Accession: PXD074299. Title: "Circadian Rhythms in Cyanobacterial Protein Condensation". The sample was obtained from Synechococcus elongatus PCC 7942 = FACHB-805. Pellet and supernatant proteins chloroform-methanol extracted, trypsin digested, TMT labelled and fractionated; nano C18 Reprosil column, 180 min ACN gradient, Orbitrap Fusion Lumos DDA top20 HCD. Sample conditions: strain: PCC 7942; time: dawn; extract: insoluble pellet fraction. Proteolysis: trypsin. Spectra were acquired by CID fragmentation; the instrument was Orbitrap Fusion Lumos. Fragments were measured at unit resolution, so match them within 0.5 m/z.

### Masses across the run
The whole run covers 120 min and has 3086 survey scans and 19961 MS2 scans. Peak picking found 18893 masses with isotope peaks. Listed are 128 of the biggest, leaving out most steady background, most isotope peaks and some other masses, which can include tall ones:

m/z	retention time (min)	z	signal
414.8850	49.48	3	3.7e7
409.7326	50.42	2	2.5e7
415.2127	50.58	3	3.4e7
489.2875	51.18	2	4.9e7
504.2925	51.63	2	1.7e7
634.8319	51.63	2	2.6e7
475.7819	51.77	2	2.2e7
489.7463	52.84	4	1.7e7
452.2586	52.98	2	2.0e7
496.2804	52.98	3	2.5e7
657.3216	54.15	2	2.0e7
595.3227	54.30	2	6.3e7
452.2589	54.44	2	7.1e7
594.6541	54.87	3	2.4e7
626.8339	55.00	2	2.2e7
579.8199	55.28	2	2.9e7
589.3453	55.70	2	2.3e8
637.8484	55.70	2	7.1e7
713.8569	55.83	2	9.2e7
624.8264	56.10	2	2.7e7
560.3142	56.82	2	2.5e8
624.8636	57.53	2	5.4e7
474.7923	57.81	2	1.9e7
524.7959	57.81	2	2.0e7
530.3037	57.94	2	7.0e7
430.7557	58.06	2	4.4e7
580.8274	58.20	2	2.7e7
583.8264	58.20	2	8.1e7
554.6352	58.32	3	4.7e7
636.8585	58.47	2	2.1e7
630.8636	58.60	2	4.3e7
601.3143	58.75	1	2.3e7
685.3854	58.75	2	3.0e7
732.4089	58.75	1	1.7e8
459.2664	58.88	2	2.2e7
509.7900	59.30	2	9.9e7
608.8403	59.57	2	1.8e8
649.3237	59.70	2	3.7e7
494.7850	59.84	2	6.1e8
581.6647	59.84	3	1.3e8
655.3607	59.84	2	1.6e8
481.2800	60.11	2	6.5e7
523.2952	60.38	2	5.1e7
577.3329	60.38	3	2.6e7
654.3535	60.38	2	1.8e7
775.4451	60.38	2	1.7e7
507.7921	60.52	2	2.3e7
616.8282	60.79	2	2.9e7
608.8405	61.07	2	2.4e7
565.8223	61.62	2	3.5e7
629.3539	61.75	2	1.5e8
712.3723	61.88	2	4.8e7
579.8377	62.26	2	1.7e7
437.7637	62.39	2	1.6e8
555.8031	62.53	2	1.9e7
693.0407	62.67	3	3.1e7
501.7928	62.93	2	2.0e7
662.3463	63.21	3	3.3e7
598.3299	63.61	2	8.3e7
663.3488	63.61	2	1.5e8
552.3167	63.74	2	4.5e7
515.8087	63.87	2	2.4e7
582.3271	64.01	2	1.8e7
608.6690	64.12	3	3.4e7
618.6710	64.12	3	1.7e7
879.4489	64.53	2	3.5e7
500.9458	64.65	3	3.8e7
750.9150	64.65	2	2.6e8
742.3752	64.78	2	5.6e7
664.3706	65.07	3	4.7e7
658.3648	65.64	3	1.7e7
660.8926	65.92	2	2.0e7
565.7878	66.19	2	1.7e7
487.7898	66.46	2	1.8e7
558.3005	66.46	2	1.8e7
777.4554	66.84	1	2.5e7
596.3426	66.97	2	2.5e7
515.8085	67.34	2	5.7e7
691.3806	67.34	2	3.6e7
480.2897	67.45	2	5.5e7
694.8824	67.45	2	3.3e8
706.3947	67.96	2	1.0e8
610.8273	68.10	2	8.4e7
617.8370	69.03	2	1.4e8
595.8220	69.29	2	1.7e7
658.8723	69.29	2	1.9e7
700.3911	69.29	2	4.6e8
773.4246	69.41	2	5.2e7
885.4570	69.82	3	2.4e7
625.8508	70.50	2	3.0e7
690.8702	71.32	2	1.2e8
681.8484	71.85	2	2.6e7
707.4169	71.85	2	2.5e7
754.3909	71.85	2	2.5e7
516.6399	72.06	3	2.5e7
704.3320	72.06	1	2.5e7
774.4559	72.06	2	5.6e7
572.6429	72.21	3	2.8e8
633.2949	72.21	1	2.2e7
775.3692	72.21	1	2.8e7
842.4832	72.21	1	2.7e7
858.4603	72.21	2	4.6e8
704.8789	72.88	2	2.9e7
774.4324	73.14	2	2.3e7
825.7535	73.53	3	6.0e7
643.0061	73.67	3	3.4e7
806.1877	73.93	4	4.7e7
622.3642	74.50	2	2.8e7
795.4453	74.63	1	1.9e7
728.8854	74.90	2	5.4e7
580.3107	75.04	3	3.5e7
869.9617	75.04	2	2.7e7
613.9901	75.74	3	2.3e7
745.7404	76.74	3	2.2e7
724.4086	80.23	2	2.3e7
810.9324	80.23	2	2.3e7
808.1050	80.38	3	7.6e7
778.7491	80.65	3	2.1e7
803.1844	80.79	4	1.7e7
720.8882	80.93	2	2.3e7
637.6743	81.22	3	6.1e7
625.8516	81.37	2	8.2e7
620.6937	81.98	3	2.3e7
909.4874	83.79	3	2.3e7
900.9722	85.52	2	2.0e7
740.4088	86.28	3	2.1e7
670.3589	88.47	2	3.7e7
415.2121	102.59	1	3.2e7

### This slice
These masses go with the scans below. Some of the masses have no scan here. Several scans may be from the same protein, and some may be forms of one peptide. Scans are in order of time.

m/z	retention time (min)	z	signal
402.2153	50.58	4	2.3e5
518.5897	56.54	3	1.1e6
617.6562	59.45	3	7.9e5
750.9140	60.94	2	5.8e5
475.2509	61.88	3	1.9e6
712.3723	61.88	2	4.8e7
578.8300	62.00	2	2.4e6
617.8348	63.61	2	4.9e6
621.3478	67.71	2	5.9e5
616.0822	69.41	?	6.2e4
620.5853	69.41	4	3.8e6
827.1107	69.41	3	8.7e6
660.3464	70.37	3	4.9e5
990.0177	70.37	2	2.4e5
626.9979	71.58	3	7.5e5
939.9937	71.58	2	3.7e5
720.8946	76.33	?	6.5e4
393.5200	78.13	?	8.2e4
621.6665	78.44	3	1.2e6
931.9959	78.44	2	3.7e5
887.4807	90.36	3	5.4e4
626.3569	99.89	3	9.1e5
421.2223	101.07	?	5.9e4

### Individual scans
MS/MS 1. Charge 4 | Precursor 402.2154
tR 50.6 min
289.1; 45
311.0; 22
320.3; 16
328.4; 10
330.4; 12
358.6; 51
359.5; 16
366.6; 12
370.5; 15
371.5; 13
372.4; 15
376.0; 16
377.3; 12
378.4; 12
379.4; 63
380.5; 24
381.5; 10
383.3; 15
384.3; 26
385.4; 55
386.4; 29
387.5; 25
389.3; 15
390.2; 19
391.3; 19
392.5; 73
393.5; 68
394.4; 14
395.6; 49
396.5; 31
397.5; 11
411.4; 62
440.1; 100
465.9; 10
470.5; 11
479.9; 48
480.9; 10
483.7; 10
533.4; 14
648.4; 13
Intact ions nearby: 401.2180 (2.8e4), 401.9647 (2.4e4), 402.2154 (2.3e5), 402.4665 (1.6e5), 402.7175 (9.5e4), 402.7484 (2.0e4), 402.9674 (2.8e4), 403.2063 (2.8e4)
Interpreted peaks: {"440.1": "b(7)+++", "411.4": "b(3)++", "358.6": "b(5)+++", "479.9": "b(4)++", "289.1": "y(2)+", "376.0": "b(2)++", "533.4": "y(4)+"}
Possible identities:
1. [+229.1629]-YK[+229.1629]AHDEDNR (0.95)

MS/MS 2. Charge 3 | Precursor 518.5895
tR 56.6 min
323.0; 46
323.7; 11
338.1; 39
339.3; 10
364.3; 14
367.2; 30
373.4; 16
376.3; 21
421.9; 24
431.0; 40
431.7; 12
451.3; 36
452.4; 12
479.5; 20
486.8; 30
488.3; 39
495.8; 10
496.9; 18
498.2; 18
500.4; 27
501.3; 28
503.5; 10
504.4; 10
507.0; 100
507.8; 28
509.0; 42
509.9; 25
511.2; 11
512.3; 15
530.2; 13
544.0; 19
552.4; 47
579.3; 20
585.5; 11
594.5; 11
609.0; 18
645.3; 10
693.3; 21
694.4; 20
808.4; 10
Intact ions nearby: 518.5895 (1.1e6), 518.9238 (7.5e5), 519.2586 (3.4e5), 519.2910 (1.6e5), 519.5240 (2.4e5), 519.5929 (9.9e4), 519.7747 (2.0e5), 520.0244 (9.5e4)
Interpreted peaks: {"552.4": "b(7)++", "431.0": "b(5)++", "338.1": "y(2)+", "488.3": "b(6)++", "451.3": "y(3)+", "367.2": "b(1)+", "693.3": "y(5)+", "579.3": "y(4)+", "609.0": "b(8)++", "512.3": "b(2)-H2O+", "530.2": "b(2)+", "452.4": "y(3)+ 13C", "594.5": "y(9)++", "645.3": "b(3)+", "808.4": "y(6)+"}
Possible identities:
1. [+229.1629]-HYN[+0.9840]TDNQIYR (0.95)

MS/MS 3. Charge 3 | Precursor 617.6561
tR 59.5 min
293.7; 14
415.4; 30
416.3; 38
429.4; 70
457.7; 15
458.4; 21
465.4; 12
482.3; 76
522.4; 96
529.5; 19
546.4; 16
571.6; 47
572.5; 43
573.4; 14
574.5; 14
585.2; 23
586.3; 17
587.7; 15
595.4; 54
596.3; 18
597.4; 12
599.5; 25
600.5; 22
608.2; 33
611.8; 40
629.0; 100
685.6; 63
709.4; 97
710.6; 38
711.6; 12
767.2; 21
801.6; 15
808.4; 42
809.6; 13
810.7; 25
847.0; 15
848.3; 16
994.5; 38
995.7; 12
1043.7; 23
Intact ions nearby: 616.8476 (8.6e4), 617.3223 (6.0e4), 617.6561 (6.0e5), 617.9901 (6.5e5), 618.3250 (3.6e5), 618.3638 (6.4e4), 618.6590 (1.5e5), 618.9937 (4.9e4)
Interpreted peaks: {"629.0": "b(10)++", "709.4": "y(6)+", "522.4": "b(8)++", "482.3": "y(4)+", "429.4": "a(2)+", "685.6": "b(11)++", "595.4": "y(5)+", "571.6": "b(9)++", "808.4": "y(7)+", "611.8": "precursor-H2O+++", "994.5": "y(9)+", "710.6": "y(6)+ 13C", "810.7": "b(13)++", "1043.7": "b(8)+", "767.2": "b(12)++", "596.3": "y(5)+ 13C", "457.7": "b(7)++", "801.6": "b(13)-H2O++", "293.7": "b(3)++", "809.6": "y(7)+ 13C", "995.7": "y(9)+ 13C"}
Possible identities:
1. [+229.1629]-RAEAAEGEVNLYSGR (0.99)

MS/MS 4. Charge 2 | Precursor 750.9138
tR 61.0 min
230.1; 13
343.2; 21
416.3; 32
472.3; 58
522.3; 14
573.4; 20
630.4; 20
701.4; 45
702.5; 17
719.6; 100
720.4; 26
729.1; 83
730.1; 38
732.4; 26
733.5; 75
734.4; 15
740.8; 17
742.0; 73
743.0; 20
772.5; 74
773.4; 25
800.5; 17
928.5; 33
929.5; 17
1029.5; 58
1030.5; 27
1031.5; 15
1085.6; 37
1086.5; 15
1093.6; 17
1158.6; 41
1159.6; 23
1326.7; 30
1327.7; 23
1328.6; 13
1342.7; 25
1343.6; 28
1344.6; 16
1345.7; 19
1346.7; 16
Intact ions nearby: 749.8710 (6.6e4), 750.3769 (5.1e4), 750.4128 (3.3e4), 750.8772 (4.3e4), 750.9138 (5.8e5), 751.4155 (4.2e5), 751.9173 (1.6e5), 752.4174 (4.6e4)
Interpreted peaks: {"772.5": "b(6)+", "742.0": "precursor-H2O++", "472.3": "b(2)+", "1029.5": "y(10)+", "701.4": "b(5)+", "1158.6": "y(11)+", "1085.6": "b(9)+", "928.5": "y(9)+", "416.3": "y(3)+", "1326.7": "b(11)+", "1030.5": "y(10)+ 13C", "773.4": "b(6)+ 13C", "1327.7": "b(11)+ 13C", "1159.6": "y(11)+ 13C", "343.2": "b(1)+", "630.4": "b(4)+", "573.4": "b(3)+", "929.5": "y(9)+ 13C", "702.5": "b(5)+ 13C", "800.5": "y(7)+", "1086.5": "b(9)+ 13C"}
Possible identities:
1. [+229.1629]-LETGAAPSEIQR (0.99)

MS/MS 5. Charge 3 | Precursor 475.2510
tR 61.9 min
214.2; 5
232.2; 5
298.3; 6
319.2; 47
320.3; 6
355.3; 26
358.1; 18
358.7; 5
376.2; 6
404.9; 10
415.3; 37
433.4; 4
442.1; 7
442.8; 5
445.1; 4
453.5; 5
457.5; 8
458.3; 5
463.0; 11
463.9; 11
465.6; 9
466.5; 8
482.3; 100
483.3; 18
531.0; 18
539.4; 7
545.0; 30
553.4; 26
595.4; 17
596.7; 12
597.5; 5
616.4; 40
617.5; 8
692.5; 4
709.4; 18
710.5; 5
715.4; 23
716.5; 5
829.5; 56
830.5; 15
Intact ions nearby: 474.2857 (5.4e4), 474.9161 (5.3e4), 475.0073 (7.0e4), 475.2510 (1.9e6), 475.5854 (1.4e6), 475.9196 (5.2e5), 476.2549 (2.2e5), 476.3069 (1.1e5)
Relative to scan 3, this peptide measures about 427.22 Da lighter. Recurring here: scan 3's y(4)+, y(5)+ and y(6)+. Moved by the same mass, divided by the ion's charge: scan 3's b(8)+ to 616.4 (b(4)+ here), b(9)++ to 358.1 (b(5)++ here), b(10)++ to 415.3 (b(6)++ here).
Interpreted peaks: {"482.3": "y(4)+", "829.5": "b(6)+", "319.2": "y(3)+", "616.4": "b(4)+", "415.3": "b(6)++", "355.3": "y(6)++", "553.4": "b(8)++ or y(10)-H2O++", "715.4": "b(5)+", "483.3": "y(4)+ 13C", "358.1": "b(5)++", "709.4": "y(6)+", "595.4": "y(5)+", "830.5": "b(6)+ 13C", "463.0": "b(7)-H2O++", "404.9": "y(7)++", "617.5": "b(4)+ 13C", "298.3": "y(5)++", "710.5": "y(6)+ 13C", "232.2": "y(2)+", "214.2": "y(2)-H2O+", "716.5": "b(5)+ 13C"}
Possible identities:
1. [+229.1629]-AEGEVNLYSGR (0.99)

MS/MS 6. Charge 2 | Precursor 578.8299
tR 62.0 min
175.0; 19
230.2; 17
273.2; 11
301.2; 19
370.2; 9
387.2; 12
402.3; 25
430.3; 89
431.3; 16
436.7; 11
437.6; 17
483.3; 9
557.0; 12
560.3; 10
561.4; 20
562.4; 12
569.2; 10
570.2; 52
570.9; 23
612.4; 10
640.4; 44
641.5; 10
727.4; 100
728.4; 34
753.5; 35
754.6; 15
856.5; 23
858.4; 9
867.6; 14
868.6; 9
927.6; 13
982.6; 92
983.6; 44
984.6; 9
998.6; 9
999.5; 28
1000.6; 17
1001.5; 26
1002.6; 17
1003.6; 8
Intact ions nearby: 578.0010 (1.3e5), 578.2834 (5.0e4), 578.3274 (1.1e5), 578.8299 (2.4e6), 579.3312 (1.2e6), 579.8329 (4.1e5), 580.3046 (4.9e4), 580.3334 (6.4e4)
Interpreted peaks: {"727.4": "y(6)+", "982.6": "b(7)+", "430.3": "b(2)+", "570.2": "precursor-H2O++", "640.4": "b(4)+", "983.6": "b(7)+ 13C", "753.5": "b(5)+", "728.4": "y(6)+ 13C", "402.3": "a(2)+", "856.5": "y(7)+", "301.2": "b(1)+", "175.0": "y(1)+", "431.3": "b(2)+ 13C", "754.6": "b(5)+ 13C", "867.6": "b(6)+", "387.2": "y(3)-NH3+", "273.2": "a(1)+", "612.4": "a(4)+ or y(5)-H2O+", "641.5": "b(4)+ 13C", "868.6": "b(6)+ 13C"}
Possible identities:
1. [+229.1629]-AEPLLNDR (0.99)

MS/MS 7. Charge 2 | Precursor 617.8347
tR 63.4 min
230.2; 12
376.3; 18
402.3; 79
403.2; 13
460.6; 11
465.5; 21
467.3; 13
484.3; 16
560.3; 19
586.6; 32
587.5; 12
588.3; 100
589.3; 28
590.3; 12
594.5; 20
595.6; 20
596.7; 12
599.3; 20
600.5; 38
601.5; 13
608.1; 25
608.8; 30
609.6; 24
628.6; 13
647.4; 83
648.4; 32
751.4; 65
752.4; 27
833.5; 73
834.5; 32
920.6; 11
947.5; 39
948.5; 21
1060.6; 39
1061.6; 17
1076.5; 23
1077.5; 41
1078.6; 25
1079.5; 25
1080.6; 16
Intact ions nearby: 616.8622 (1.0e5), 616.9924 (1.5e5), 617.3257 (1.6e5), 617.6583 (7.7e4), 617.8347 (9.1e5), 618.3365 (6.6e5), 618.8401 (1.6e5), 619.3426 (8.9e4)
Interpreted peaks: {"588.3": "b(4)+", "647.4": "y(5)+", "402.3": "b(2)+", "833.5": "y(7)+", "751.4": "b(5)+", "947.5": "b(7)+", "1060.6": "b(8)+", "648.4": "y(5)+ 13C", "834.5": "y(7)+ 13C", "608.8": "precursor-H2O++", "589.3": "b(4)+ 13C", "752.4": "b(5)+ 13C", "948.5": "y(8)+", "560.3": "a(4)+", "1061.6": "b(8)+ 13C", "484.3": "y(4)+", "403.2": "b(2)+ 13C", "467.3": "y(4)-NH3+"}
Possible identities:
1. [+229.1629]-GN[+0.9840]GEYPVLR (0.99)

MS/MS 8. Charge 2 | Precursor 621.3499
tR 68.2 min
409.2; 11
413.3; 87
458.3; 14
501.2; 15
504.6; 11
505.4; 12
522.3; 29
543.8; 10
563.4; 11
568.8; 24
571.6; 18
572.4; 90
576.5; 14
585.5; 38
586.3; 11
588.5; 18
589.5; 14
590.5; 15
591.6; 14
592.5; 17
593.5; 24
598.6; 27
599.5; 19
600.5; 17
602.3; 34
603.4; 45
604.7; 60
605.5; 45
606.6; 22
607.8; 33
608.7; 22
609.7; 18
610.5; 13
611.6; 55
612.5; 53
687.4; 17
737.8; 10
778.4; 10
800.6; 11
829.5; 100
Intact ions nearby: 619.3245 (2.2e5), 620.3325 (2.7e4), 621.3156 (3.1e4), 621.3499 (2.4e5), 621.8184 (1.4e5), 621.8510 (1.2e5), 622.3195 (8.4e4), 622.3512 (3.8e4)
Interpreted peaks: none made
Possible identities: no peptide assigned

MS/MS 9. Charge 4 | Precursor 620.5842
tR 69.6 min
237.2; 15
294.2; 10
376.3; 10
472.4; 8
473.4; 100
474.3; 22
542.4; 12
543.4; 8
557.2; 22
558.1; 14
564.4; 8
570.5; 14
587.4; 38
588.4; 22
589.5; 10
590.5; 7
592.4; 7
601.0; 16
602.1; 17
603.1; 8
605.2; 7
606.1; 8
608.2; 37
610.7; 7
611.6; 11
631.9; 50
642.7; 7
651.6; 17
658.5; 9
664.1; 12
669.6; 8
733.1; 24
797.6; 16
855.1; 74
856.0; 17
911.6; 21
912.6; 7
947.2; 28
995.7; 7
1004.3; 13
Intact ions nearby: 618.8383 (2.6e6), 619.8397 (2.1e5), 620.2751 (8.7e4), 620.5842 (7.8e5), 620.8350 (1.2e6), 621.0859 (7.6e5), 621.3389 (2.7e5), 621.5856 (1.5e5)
Interpreted peaks: {"473.4": "y(2)+", "855.1": "b(13)++", "587.4": "y(3)+", "947.2": "b(15)++", "733.1": "b(11)++", "557.2": "b(8)++", "474.3": "y(2)+ 13C", "911.6": "b(14)++", "651.6": "b(10)++", "601.0": "b(9)++", "797.6": "b(12)++", "237.2": "y(2)++", "570.5": "y(3)-NH3+", "1004.3": "b(16)++", "376.3": "y(1)+", "294.2": "y(3)++", "658.5": "y(4)+"}
Possible identities:
1. [+229.1629]-DRVNASQLSTYEDLANPK[+229.1629] (0.99)

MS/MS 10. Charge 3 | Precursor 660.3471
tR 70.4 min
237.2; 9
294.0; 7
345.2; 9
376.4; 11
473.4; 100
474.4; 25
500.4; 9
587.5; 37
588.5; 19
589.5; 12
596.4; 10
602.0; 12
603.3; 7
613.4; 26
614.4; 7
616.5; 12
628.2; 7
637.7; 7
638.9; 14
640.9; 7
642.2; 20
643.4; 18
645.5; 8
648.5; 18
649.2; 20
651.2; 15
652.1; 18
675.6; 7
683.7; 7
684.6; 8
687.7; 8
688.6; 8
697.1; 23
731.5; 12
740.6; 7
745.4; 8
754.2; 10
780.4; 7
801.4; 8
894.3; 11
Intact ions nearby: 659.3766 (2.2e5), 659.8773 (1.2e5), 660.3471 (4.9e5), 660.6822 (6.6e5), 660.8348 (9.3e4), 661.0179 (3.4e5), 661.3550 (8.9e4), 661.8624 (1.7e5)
Compared with scan 9, the neutral mass is about 500.29 Da lighter. The peaks in common include scan 9's y(1)+, y(2)+ and y(3)+. Moved by the same mass, divided by the ion's charge: scan 9's b(15)++ to 697.1 (b(13)++ here), b(16)++ to 754.2 (b(14)++ here).
Interpreted peaks: {"473.4": "y(2)+", "587.5": "y(3)+", "613.4": "b(6)+", "474.4": "y(2)+ 13C", "697.1": "b(13)++", "588.5": "y(3)+ 13C", "731.5": "y(11)-H2O++", "376.4": "y(1)+", "754.2": "b(14)++", "596.4": "b(6)-NH3+", "500.4": "b(5)+", "801.4": "b(8)+", "614.4": "b(6)+ 13C", "740.6": "y(11)++"}
Possible identities:
1. VNASQLSTYEDLANPK[+229.1629] (0.75)

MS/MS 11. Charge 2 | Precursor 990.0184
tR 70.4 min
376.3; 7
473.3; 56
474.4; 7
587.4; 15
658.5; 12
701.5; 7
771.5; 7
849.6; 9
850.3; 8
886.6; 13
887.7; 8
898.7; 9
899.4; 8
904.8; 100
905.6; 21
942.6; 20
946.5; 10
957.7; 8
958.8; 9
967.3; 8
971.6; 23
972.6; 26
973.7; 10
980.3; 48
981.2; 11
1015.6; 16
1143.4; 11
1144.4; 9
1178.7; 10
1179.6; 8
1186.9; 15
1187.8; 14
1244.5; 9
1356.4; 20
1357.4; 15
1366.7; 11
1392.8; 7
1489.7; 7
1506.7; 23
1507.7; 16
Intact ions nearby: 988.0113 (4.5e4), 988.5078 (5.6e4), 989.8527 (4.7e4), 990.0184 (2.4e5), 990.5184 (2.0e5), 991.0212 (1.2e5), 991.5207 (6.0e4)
Compared with scan 9, the neutral mass is about 500.29 Da lighter. The peaks in common include that scan's y(1)+, y(2)+, y(3)+ and y(4)+.
Interpreted peaks: {"473.3": "y(2)+", "1506.7": "b(14)+", "1507.7": "b(14)+ 13C", "1015.6": "y(7)+", "587.4": "y(3)+", "886.6": "y(6)+", "658.5": "y(4)+", "1366.7": "y(10)+", "1178.7": "y(8)+", "946.5": "b(9)-H2O+", "1179.6": "y(8)+ 13C", "887.7": "y(6)+ 13C", "376.3": "y(1)+", "1489.7": "b(14)-NH3+", "474.4": "y(2)+ 13C", "1392.8": "b(13)+", "771.5": "y(5)+"}
Possible identities:
1. VNASQLSTYEDLANPK[+229.1629] (0.99)

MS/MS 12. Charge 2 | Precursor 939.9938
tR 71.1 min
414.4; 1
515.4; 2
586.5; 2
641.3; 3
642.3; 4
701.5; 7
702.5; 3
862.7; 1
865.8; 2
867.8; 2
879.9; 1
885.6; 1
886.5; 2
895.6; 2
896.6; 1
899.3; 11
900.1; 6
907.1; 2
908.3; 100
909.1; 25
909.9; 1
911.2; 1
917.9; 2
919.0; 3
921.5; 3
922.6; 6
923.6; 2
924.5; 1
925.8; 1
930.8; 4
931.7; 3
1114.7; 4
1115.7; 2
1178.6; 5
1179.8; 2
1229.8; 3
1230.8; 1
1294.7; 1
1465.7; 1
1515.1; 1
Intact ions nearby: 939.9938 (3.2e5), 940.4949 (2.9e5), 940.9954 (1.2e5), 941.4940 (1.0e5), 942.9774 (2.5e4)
Interpreted peaks: {"701.5": "b(5)+", "1178.6": "y(10)+", "930.8": "b(7)+", "702.5": "b(5)+ 13C", "931.7": "b(7)+ 13C", "1229.8": "b(10)+", "1179.8": "y(10)+ 13C", "586.5": "b(4)+", "515.4": "b(3)+", "1230.8": "b(10)+ 13C", "414.4": "b(2)+"}
Possible identities:
1. [+229.1629]-ALTADTQSIVQM[+15.9949]AER (0.90)

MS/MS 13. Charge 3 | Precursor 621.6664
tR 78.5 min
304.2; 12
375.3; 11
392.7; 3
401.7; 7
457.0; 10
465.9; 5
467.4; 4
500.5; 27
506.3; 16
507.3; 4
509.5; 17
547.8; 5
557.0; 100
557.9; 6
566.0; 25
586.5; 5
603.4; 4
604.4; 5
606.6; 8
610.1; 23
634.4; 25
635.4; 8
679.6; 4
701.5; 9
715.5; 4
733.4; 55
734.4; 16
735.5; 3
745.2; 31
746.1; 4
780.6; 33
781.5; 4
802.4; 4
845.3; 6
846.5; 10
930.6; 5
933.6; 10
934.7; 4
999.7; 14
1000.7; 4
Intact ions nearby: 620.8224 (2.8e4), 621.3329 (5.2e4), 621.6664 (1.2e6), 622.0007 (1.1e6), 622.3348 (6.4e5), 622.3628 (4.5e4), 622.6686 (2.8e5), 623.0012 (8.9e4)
Relative to scan 12, the neutral mass is about 16.00 Da lighter. Shared peaks include that scan's b(4)+, b(5)+ and b(7)+.
Interpreted peaks: {"557.0": "b(9)-H2O++", "733.4": "y(6)+", "780.6": "b(13)++", "745.2": "b(12)++", "500.5": "b(8)-H2O++", "634.4": "y(5)+", "566.0": "b(9)++", "509.5": "b(8)++", "734.4": "y(6)+ 13C", "506.3": "y(4)+", "999.7": "b(8)-H2O+", "304.2": "y(2)+", "375.3": "y(3)+", "457.0": "b(7)-H2O++", "933.6": "y(8)+", "846.5": "y(7)+", "701.5": "b(5)+", "635.4": "y(5)+ 13C", "606.6": "b(10)-H2O++", "465.9": "b(7)++", "586.5": "b(4)+", "930.6": "b(7)+", "715.5": "y(6)-H2O+", "679.6": "b(11)++", "934.7": "y(8)+ 13C", "1000.7": "b(8)-H2O+ 13C", "802.4": "b(6)+", "467.4": "y(8)++", "507.3": "y(4)+ 13C"}
Possible identities:
1. [+229.1629]-ALTADTQSIVQMAER (0.99)

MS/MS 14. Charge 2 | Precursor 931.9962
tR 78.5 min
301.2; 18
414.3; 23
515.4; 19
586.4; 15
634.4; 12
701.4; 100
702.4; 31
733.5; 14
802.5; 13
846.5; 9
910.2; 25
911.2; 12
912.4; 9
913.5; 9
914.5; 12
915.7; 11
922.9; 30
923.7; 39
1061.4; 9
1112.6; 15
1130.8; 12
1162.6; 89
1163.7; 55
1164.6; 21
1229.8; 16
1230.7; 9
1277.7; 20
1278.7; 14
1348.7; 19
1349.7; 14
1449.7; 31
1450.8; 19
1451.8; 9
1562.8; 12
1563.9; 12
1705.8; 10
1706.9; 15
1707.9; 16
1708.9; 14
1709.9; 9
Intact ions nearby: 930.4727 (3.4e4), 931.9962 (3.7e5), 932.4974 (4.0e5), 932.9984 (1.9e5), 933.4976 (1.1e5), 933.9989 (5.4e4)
The same neutral mass as scan 13, at another charge and at about the same time. Shared peaks include that scan's b(4)+, b(5)+, b(6)+, y(5)+, y(6)+ and y(7)+.
Interpreted peaks: {"701.4": "b(5)+", "1162.6": "y(10)+", "1163.7": "y(10)+ 13C", "702.4": "b(5)+ 13C", "1449.7": "y(13)+", "922.9": "precursor-H2O++", "414.3": "b(2)+", "1277.7": "y(11)+", "515.4": "b(3)+", "1450.8": "y(13)+ 13C", "1348.7": "y(12)+", "301.2": "b(1)+", "1229.8": "b(10)+", "586.4": "b(4)+", "1112.6": "b(9)-H2O+", "733.5": "y(6)+", "1349.7": "y(12)+ 13C", "1278.7": "y(11)+ 13C", "802.5": "b(6)+", "1562.8": "y(14)+", "1563.9": "y(14)+ 13C", "634.4": "y(5)+", "1130.8": "b(9)+", "1230.7": "b(10)+ 13C", "913.5": "b(7)-NH3+", "846.5": "y(7)+"}
Possible identities:
1. [+229.1629]-ALTADTQSIVQMAER (0.99)

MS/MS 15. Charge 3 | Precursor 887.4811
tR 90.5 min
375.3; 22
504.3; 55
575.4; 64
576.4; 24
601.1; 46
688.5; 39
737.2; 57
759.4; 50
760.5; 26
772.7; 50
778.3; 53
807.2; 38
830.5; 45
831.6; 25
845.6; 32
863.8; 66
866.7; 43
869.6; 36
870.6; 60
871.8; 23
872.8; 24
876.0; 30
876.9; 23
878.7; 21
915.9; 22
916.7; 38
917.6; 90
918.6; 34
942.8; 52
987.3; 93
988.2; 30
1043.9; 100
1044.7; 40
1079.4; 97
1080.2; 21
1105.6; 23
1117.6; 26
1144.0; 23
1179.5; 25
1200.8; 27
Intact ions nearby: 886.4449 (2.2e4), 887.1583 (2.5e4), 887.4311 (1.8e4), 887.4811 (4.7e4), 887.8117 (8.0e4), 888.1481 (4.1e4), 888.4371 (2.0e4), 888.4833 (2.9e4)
Interpreted peaks: {"1043.9": "b(19)++", "1079.4": "b(20)++", "987.3": "b(18)++", "917.6": "y(9)+", "863.8": "b(15)-H2O++", "575.4": "y(5)+", "737.2": "b(12)++", "504.3": "y(4)+", "942.8": "b(17)-H2O++", "759.4": "y(7)+", "772.7": "b(13)++", "830.5": "y(8)+", "688.5": "y(6)+", "807.2": "b(14)-H2O++", "918.6": "y(9)+ 13C", "845.6": "b(5)+", "1200.8": "b(9)+", "760.5": "y(7)+ 13C", "1117.6": "y(11)+", "831.6": "y(8)+ 13C", "1179.5": "b(22)++", "872.8": "b(15)++", "576.4": "y(5)+ 13C", "1144.0": "b(21)++", "375.3": "y(3)+", "915.9": "b(16)++"}
Possible identities:
1. [+229.1629]-QVFQIAGNLSQGASLSAAIAEAER (0.90)

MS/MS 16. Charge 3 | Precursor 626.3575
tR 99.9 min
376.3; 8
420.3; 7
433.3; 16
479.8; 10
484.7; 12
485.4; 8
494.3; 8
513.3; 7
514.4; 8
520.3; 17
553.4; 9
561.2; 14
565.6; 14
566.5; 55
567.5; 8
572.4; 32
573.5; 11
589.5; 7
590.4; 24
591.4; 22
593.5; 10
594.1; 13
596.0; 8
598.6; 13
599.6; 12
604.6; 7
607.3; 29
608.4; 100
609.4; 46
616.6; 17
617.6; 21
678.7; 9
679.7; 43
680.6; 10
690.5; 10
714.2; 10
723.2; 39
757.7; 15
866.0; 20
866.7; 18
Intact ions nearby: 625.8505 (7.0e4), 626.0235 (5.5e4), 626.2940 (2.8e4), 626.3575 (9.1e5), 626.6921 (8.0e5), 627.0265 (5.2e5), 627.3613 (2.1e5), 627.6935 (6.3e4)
Interpreted peaks: {"566.5": "b(8)++", "679.7": "b(10)++", "723.2": "b(11)++", "866.0": "b(14)++", "520.3": "y(5)+", "433.3": "y(4)+", "757.7": "b(12)-H2O++", "484.7": "b(7)++", "420.3": "b(6)++"}
Possible identities:
1. [+229.1629]-AAQLLLEYLLSSQAQ (0.60)

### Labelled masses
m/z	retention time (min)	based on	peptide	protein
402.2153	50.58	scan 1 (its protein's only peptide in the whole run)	[+229.1629]-YK[+229.1629]AHDEDNR	rpsQ (rests on one peptide)
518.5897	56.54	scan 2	[+229.1629]-HYN[+0.9840]TDNQIYR	idiA
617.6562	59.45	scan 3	[+229.1629]-RAEAAEGEVNLYSGR	idiA
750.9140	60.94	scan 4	[+229.1629]-LETGAAPSEIQR	Probable cation efflux system protein (Q31M20)
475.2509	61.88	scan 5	[+229.1629]-AEGEVNLYSGR	idiA
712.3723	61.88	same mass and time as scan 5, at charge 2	[+229.1629]-AEGEVNLYSGR	idiA
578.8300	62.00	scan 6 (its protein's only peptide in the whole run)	[+229.1629]-AEPLLNDR	Sirohydrochlorin cobaltochelatase (Q31JX8) (rests on one peptide)
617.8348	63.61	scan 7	[+229.1629]-GN[+0.9840]GEYPVLR	idiA
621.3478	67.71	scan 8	unknown	-
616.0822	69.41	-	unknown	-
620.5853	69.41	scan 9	[+229.1629]-DRVNASQLSTYEDLANPK[+229.1629]	idiA
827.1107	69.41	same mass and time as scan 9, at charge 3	[+229.1629]-DRVNASQLSTYEDLANPK[+229.1629]	idiA
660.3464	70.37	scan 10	VNASQLSTYEDLANPK[+229.1629] (uncertain)	idiA, if the peptide is right
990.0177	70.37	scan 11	VNASQLSTYEDLANPK[+229.1629]	idiA
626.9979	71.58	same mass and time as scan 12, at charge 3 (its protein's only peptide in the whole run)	[+229.1629]-ALTADTQSIVQM[+15.9949]AER	Uncharacterized protein (Q31KE2) (rests on one peptide)
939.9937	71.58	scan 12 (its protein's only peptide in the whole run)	[+229.1629]-ALTADTQSIVQM[+15.9949]AER	Uncharacterized protein (Q31KE2) (rests on one peptide)
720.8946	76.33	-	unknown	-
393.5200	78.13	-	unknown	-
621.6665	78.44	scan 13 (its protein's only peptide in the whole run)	[+229.1629]-ALTADTQSIVQMAER	Uncharacterized protein (Q31KE2) (rests on one peptide)
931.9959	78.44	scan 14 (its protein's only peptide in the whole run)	[+229.1629]-ALTADTQSIVQMAER	Uncharacterized protein (Q31KE2) (rests on one peptide)
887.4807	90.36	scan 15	[+229.1629]-QVFQIAGNLSQGASLSAAIAEAER	Probable cation efflux system protein (Q31M20)
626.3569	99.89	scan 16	[+229.1629]-AAQLLLEYLLSSQAQ (uncertain)	idiA, if the peptide is right
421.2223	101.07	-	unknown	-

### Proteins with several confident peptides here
- Scans 2, 3, 5, 7, 9 and 11: 6 peptides of Iron deficiency-induced protein A (idiA, Q31L64). These scans cover residues 33-57, 151-168 and 308-316 of its 357 residues. Scans 10 and 16 may belong here too.
- Scans 4 and 15: 2 peptides of Probable cation efflux system protein (Synpcc7942_1869, Q31M20). These scans cover residues 820-831 and 836-859 of its 1084 residues.